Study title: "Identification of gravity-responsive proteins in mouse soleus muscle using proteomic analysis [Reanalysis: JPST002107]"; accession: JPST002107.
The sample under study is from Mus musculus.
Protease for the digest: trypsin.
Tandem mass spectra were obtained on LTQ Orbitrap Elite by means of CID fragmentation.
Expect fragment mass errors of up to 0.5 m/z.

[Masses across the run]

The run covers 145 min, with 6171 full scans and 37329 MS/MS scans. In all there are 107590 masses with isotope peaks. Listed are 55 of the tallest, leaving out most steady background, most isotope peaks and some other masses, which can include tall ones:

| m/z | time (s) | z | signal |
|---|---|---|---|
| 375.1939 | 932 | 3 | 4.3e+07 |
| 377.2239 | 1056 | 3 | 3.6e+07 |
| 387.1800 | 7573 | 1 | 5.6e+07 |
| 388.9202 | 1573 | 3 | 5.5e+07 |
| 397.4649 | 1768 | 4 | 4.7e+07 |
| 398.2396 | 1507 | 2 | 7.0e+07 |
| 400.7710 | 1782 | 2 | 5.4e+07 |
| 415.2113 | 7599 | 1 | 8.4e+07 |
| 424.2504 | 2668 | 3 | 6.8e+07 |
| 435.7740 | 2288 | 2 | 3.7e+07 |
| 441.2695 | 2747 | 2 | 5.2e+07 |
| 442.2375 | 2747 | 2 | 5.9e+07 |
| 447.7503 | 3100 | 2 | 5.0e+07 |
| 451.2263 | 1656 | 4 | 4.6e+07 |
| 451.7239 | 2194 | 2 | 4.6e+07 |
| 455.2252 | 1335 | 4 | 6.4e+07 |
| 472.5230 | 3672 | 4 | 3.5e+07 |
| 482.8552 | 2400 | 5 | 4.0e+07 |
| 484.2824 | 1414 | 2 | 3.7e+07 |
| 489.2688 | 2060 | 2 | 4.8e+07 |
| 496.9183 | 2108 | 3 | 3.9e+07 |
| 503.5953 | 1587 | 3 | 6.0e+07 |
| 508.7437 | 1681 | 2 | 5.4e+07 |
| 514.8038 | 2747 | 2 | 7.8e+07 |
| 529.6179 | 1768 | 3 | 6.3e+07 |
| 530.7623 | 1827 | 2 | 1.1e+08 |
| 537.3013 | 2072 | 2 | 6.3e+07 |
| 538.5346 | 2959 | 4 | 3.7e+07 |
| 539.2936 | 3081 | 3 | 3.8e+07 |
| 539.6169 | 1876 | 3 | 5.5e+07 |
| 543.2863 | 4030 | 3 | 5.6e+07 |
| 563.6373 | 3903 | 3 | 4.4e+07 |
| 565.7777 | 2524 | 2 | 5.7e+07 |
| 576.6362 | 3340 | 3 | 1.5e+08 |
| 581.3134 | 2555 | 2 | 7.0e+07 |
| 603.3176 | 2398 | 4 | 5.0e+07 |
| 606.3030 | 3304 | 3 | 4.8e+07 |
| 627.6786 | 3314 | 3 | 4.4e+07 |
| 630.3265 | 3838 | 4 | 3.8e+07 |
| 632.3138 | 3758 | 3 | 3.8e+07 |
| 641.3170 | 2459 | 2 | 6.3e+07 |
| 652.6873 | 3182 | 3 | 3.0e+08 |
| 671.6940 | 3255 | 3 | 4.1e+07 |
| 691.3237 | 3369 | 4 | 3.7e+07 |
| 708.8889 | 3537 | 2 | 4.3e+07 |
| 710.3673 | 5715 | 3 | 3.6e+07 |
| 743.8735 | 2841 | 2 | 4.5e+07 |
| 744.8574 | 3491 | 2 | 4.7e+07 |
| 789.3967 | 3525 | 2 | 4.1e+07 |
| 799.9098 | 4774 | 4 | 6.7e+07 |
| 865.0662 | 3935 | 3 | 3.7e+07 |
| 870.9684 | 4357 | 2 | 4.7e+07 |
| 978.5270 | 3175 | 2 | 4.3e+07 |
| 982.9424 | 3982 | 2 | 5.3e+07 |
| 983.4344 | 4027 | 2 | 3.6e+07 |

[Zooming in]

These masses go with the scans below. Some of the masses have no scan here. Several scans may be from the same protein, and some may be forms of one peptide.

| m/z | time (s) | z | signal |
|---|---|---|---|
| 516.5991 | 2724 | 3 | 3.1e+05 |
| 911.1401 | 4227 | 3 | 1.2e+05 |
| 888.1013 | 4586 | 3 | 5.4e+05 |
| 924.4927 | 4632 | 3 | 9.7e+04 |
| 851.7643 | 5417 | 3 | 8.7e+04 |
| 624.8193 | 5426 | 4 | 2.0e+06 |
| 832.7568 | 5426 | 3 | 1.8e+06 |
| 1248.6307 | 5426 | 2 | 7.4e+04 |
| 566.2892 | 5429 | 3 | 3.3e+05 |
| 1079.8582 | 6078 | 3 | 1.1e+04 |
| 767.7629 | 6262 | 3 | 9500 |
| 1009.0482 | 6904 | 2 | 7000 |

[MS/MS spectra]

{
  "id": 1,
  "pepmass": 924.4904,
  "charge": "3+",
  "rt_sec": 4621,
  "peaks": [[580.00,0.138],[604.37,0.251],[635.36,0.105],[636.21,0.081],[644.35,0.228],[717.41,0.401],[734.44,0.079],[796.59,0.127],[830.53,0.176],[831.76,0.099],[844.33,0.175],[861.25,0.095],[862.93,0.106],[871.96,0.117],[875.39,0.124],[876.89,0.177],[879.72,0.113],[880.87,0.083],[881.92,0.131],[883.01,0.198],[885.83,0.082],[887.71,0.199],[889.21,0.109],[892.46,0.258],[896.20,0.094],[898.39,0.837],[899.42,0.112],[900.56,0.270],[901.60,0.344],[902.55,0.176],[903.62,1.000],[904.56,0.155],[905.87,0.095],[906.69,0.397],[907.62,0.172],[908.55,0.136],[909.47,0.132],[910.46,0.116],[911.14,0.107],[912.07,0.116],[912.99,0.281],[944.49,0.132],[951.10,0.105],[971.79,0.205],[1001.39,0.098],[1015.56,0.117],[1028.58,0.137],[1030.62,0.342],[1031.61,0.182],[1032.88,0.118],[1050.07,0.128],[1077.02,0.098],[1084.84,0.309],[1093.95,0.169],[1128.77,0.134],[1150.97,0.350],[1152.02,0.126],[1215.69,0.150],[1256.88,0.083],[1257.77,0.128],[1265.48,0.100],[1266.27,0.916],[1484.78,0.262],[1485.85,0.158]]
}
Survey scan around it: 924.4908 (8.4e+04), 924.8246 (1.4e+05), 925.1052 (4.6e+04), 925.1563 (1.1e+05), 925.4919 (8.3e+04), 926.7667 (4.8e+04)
Match: LQTENGELSRQLDEKEALISQLTR
Confidence in the match: very strong, 99%
Source protein: Myosin-7 (Myh7, Q91Z83)
Peak labels: y10++ (580.00), y5+ (604.37), y11++ (644.35), y6+ (717.41), y7+ (830.53), y15++ (900.56), y8+ (901.60), y8+ 13C (902.55), a9+ or y16++ (944.49), b17++ (971.79), y9+ (1030.62), y9+ 13C (1031.61), b19++ (1084.84), y19++ (1093.95), y20++ (1150.97), b13+ (1484.78), b13+ 13C (1485.85)

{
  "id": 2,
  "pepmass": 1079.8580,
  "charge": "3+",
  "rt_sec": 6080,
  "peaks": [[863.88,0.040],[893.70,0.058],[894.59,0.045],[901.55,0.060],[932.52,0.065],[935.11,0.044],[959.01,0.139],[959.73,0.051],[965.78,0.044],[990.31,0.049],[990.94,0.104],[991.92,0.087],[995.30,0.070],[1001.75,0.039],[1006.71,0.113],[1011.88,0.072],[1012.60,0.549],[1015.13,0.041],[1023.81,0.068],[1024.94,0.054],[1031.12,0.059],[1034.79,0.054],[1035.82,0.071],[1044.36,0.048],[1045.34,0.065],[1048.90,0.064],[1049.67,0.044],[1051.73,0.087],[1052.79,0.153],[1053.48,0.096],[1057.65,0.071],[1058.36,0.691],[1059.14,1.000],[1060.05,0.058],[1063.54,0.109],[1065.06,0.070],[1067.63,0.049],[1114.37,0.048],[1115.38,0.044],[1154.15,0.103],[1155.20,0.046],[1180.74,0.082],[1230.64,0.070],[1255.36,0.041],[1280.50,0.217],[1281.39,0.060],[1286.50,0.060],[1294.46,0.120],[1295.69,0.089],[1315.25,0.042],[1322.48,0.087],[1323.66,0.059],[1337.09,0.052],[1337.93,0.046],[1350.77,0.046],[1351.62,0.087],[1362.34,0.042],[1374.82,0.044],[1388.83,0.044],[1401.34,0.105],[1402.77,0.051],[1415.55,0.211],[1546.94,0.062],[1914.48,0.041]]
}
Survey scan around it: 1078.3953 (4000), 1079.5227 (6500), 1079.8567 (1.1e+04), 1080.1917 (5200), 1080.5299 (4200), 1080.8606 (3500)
Match: no reliable match

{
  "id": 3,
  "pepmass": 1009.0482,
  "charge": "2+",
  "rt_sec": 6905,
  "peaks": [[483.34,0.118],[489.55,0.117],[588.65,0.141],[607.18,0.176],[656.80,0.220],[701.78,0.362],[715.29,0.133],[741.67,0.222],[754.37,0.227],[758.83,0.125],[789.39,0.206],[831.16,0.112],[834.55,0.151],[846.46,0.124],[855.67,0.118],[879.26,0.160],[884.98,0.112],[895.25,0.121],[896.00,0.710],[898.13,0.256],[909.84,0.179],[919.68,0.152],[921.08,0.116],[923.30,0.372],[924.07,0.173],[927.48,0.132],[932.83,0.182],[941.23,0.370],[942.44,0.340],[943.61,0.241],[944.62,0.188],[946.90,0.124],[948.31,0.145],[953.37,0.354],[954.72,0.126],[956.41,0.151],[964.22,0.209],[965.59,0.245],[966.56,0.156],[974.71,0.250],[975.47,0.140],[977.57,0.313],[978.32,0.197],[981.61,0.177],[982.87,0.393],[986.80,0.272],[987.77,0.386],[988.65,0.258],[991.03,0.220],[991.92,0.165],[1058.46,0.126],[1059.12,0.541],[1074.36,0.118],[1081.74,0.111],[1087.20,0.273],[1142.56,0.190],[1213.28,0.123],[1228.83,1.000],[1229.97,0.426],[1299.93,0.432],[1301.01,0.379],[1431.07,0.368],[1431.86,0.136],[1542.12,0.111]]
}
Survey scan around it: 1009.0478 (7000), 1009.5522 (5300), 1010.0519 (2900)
Match: NLTEEMAGLDEIIVKLTK
Confidence in the match: very strong, 99%
Source protein: Myosin-7 (Myh7, Q91Z83)
Peak labels: y4+ (489.55), y5+ (588.65), y6+ (701.78), b7+ (789.39), b8+ (846.46), y9+ (1059.12), y11+ (1228.83), y11+ 13C (1229.97), y12+ (1299.93), y12+ 13C (1301.01), y13+ (1431.07), y14-H2O+ (1542.12)

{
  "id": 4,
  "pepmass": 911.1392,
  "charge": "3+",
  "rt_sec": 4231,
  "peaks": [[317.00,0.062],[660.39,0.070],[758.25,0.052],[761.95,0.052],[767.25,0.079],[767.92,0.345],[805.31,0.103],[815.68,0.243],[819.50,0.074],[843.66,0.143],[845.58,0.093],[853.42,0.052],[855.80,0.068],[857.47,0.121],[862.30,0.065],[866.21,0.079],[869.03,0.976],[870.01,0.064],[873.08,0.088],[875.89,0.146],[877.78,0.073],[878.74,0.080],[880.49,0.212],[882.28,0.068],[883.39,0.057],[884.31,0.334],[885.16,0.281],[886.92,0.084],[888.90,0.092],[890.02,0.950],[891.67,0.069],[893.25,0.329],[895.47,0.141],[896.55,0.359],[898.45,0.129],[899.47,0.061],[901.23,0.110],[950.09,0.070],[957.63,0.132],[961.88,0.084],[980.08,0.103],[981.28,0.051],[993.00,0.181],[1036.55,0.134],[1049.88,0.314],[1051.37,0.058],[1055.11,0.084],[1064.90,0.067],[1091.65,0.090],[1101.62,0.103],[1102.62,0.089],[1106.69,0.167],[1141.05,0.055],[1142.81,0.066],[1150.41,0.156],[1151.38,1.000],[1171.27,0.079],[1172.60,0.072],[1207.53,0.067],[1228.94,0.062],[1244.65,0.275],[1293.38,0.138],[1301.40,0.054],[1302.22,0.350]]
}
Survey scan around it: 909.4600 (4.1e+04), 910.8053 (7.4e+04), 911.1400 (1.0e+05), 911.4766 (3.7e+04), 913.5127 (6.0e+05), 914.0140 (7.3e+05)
Match: KDFELNALN(deam)ARIEDEQALGSQLQK
Confidence in the match: strong, 85%
Source protein: Myosin-7 (Myh7, Q91Z83)
Peak labels: y6+ (660.39), b13++ (758.25), y15++ (843.66), b15++ (880.49), y16++ (901.23), y17++ (957.63), b17++ (980.08), y18++ (993.00), b18++ (1036.55), y19++ (1049.88), b19++ (1064.90), y10+ (1101.62), y10+ 13C (1102.62), y20++ (1106.69), y21++ (1171.27), b21++ (1172.60), y22++ (1244.65), b23++ or y23-H2O++ (1293.38), y23++ (1302.22)

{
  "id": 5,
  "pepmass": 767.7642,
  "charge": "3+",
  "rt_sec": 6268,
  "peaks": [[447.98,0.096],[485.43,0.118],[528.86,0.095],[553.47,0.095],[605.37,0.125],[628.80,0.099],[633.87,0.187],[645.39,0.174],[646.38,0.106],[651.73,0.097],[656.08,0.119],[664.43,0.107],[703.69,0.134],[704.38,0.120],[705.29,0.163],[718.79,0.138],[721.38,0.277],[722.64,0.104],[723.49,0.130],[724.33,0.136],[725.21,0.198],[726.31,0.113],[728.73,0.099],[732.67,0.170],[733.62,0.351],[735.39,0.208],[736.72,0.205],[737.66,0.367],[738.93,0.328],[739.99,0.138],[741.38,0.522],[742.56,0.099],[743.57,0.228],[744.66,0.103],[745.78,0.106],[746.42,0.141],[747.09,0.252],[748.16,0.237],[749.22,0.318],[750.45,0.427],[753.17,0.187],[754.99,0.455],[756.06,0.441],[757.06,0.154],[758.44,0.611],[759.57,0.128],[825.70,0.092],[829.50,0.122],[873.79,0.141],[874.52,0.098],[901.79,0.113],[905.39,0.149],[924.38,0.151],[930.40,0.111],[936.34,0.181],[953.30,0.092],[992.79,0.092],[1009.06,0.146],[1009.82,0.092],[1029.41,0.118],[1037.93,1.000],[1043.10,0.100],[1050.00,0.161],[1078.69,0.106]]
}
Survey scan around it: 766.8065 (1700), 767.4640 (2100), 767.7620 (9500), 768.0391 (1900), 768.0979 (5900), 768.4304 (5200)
Match: VKNLTEEMAGLDEIIVK(cam)LTK
Confidence in the match: very weak, 30%
Could also be: VKNLTEEMAGLDEIIVKLTK(cam) (very weak, 5%)
The doubt is over which residue is modified.
Source protein: Myosin-7 (Myh7, Q91Z83), if the peptide is right
Peak labels under the best match: y5+ (645.39), y6+ (758.44), y6+ 13C (759.57), y15++ (873.79), y18++ (1037.93)

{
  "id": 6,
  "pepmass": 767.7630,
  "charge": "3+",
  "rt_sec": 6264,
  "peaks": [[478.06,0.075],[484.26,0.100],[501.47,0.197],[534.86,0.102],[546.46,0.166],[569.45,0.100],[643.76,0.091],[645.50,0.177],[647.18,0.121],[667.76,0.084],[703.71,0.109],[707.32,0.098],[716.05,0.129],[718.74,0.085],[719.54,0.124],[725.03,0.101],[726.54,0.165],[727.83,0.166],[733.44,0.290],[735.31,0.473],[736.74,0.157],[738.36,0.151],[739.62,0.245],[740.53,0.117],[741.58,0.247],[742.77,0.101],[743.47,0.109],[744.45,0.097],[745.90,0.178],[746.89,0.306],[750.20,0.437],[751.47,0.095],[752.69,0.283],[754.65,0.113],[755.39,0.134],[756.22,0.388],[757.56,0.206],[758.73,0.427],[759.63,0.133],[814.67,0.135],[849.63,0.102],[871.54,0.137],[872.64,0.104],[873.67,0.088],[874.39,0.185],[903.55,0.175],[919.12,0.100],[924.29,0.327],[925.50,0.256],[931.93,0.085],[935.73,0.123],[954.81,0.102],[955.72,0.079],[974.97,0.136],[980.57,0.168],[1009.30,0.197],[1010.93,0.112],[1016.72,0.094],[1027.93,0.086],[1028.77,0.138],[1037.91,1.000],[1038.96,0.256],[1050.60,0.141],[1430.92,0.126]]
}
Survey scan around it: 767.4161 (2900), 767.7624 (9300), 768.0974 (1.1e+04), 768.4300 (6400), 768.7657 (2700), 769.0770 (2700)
Match: VKNLTEEMAGLDEIIVK(cam)LTK
Confidence in the match: moderate, 70%
Source protein: Myosin-7 (Myh7, Q91Z83), if the peptide is right
Peak labels: y4+ (546.46), y11++ (643.76), y5+ (645.50), b13++ (716.05), y6-NH3+ (741.58), y6-NH3+ 13C (742.77), y6+ (758.73), y6+ 13C (759.63), b7+ (814.67), y7+ (871.54), y16++ (924.29), y17++ (980.57), b9+ (1016.72), b18++ (1027.93), y18++ (1037.91), b13+ (1430.92)

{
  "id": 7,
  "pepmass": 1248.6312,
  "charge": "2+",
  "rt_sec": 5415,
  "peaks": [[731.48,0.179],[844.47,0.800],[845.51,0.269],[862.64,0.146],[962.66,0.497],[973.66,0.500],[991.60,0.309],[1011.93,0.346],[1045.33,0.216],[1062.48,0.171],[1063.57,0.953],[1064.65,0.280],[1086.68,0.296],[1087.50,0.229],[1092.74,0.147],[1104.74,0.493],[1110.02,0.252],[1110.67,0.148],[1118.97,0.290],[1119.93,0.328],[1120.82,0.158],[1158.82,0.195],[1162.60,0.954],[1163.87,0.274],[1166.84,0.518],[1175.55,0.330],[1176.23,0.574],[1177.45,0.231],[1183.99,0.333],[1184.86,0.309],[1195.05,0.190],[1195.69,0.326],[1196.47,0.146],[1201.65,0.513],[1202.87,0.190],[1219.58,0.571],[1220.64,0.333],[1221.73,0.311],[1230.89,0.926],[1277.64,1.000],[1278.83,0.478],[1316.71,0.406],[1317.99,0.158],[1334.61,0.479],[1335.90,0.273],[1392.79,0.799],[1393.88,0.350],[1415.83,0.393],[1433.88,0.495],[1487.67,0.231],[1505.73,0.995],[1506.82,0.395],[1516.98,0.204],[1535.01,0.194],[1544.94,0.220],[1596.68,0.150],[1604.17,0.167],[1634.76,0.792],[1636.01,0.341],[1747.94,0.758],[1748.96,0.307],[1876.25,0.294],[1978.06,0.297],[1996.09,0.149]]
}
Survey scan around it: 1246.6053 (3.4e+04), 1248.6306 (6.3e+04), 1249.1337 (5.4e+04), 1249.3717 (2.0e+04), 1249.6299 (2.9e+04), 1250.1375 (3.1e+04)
Match: EKSEFKLELDDVTSNMEQIIK
Confidence in the match: very strong, 99%
Source protein: Myosin-7 (Myh7, Q91Z83) (or a close relative)
Peak labels: b6-H2O+ (731.48), b7-H2O+ (844.47), b7+ (862.64), y8+ (962.66), b8+ (991.60), y17++ (1011.93), b18++ (1062.48), y9+ (1063.57), y9+ 13C (1064.65), b9-H2O+ (1086.68), b9+ (1104.74), b19++ (1118.97), y19++ (1119.93), y10+ (1162.60), y20++ (1183.99), b10-H2O+ (1201.65), b10+ (1219.58), b10+ 13C (1220.64), y11+ (1277.64), y11+ 13C (1278.83), b11+ (1334.61), y12+ (1392.79), y12+ 13C (1393.88), b12+ (1433.88), y13-H2O+ (1487.67), y13+ (1505.73), y13+ 13C (1506.82), b13+ (1535.01), y14+ (1634.76), y15+ (1747.94), y15+ 13C (1748.96), b17-H2O+ (1978.06), b17+ (1996.09)

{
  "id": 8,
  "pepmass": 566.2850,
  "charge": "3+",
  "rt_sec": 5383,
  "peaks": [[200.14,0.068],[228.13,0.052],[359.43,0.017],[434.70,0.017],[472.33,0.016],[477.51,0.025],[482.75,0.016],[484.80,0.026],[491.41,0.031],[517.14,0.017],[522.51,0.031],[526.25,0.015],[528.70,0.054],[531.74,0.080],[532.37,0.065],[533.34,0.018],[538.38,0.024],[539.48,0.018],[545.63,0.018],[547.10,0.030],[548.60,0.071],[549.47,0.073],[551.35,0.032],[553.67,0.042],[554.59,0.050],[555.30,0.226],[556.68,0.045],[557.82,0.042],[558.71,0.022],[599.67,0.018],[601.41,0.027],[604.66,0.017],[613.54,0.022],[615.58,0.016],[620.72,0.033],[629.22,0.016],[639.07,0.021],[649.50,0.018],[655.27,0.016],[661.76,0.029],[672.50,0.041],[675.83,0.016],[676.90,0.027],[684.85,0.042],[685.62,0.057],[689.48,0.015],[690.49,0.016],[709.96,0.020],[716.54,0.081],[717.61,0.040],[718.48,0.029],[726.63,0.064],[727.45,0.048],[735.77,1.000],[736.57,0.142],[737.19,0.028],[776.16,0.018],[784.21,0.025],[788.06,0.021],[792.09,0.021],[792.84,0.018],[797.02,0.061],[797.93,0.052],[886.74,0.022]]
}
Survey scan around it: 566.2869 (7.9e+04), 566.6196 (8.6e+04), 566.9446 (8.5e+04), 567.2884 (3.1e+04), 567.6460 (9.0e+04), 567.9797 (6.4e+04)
Match: not identified

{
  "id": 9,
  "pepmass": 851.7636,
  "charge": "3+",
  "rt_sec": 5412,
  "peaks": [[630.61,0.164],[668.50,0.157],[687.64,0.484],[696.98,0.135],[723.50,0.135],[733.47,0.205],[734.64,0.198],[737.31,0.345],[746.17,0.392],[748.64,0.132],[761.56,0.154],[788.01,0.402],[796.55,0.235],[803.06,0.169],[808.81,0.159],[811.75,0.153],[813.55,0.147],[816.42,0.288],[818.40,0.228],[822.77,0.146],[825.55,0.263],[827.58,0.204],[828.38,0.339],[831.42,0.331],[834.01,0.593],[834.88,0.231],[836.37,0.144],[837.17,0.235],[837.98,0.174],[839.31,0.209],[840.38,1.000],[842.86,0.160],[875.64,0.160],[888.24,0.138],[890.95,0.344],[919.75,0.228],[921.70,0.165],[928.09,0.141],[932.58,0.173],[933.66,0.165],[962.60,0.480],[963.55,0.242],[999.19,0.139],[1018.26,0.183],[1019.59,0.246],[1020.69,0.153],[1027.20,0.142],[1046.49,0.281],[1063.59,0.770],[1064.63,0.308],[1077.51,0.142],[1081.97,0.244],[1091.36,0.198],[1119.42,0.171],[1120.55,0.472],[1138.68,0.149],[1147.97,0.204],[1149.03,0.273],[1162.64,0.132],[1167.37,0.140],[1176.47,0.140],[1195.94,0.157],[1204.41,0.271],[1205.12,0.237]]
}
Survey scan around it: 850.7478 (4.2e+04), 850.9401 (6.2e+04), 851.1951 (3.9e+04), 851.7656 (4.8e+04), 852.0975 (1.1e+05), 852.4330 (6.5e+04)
Match: EK(cam)SEFKLELDDVTSNMEQIIK
Confidence in the match: very weak, 25%
Could also be: (cam)-EKSEFKLELDDVTSNMEQIIK (very weak, 20%); EKSEFK(cam)LELDDVTSNMEQIIK (very weak, 10%); E(cam)KSEFKLELDDVTSNMEQIIK (very weak, 5%)
The doubt is over which residue is modified.
Source protein: Myosin-7 (Myh7, Q91Z83) (or a close relative), if the peptide is right
Peak labels under the best match: b12++ (746.17), y6+ (761.56), b13++ (796.55), b14++ (840.38), y7+ (875.64), y8+ or b16++ (962.60), b17++ (1027.20), y9+ (1063.59), y9+ 13C (1064.63), y19++ (1120.55), y10+ (1162.64)

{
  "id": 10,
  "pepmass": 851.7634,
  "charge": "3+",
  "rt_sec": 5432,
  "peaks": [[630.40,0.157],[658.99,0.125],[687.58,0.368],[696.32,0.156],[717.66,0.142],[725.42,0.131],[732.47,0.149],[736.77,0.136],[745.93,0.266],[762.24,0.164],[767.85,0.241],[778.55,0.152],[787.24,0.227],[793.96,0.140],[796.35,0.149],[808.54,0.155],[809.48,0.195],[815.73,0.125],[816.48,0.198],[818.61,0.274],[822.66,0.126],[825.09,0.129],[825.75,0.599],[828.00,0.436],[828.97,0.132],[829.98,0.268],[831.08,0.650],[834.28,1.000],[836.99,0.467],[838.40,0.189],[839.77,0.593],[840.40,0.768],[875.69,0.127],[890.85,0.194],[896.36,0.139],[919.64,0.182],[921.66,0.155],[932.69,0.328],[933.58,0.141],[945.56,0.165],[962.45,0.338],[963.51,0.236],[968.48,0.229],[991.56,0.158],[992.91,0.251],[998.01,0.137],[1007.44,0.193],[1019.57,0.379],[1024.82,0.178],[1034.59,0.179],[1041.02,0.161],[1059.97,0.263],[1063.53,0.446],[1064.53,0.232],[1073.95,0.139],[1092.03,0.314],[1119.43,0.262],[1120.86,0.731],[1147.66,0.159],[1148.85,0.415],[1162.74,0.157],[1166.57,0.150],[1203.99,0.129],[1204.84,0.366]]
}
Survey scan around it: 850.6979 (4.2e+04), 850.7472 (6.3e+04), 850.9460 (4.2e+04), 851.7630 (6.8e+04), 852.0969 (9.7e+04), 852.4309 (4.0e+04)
Match: EKSEFKLELD(cam)DVTSNMEQIIK
Confidence in the match: very weak, 20%
Could also be: EKSEFKLELDD(cam)VTSNMEQIIK (very weak, 20%); EKSEFK(cam)LELDDVTSNMEQIIK (very weak, 15%)
The doubt is over which residue is modified.
Source protein: Myosin-7 (Myh7, Q91Z83) (or a close relative), if the peptide is right
Peak labels under the best match: y5+ (630.40), b11++ (696.32), y12++ (725.42), b12++ (745.93), b13++ (796.35), b14++ (840.40), y8+ (962.45), y8+ 13C (963.51), b8+ (991.56), y9+ (1063.53), y9+ 13C (1064.53), b19++ (1147.66), y19++ (1148.85), y10+ (1162.74)

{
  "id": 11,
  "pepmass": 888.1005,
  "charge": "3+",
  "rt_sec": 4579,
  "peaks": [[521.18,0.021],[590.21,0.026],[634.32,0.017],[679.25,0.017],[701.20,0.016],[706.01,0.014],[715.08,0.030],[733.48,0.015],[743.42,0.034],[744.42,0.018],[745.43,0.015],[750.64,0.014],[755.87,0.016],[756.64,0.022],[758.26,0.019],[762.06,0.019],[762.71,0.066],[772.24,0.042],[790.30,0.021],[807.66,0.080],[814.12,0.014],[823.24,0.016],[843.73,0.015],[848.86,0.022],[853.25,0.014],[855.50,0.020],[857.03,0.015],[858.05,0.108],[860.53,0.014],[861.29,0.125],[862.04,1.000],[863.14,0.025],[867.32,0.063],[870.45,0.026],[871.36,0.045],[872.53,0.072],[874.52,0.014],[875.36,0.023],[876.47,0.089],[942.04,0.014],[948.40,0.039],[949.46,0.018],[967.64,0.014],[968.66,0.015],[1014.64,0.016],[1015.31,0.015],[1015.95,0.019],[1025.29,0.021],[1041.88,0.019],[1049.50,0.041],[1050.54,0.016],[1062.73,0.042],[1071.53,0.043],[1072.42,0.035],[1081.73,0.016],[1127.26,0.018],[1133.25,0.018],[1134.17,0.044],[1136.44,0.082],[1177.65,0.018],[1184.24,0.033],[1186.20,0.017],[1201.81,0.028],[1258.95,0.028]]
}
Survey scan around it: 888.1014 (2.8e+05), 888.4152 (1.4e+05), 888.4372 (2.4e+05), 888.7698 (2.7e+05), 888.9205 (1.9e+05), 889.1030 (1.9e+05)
Match: ELEEISERLEEAGGATSVQIEMNK
Confidence in the match: very strong, 99%
Source protein: Myosin-7 (Myh7, Q91Z83) (or a close relative)
Peak labels: y4+ (521.18), b12++ (715.08), b13++ (743.42), b16++ (858.05), y7+ (861.29), y8+ (948.40), y8+ 13C (949.46), y19++ (1025.29), y9+ (1049.50), y9+ 13C (1050.54), b21++ (1136.44)

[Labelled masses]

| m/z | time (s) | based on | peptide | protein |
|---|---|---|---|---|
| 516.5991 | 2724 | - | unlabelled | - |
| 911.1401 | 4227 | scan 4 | KDFELNALN(deam)ARIEDEQALGSQLQK | Myh7 |
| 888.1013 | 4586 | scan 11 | ELEEISERLEEAGGATSVQIEMNK | Myh7 (or a close relative) |
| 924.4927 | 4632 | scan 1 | LQTENGELSRQLDEKEALISQLTR | Myh7 |
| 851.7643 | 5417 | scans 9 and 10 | EK(cam)SEFKLELDDVTSNMEQIIK (only a guess) | Myh7 (or a close relative), if the peptide is right |
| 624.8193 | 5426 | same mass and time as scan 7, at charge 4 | EKSEFKLELDDVTSNMEQIIK | Myh7 (or a close relative) |
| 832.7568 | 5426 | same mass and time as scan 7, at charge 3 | EKSEFKLELDDVTSNMEQIIK | Myh7 (or a close relative) |
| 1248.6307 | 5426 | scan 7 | EKSEFKLELDDVTSNMEQIIK | Myh7 (or a close relative) |
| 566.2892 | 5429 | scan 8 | unlabelled | - |
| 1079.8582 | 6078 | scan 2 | unlabelled | - |
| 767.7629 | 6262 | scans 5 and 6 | VKNLTEEMAGLDEIIVK(cam)LTK (uncertain) | Myh7, if the peptide is right |
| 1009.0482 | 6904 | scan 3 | NLTEEMAGLDEIIVKLTK | Myh7 |

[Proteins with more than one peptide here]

- Scans 1, 3, 4, 7 and 11: 5 peptides of Myosin-7 (Myh7, Q91Z83). These scans cover residues 977-994, 1083-1106, 1142-1165, 1220-1240 and 1280-1303 of its 1935 residues. 2 of the peptides could also come from a close relative. Scans 5, 6, 9 and 10 may belong here too.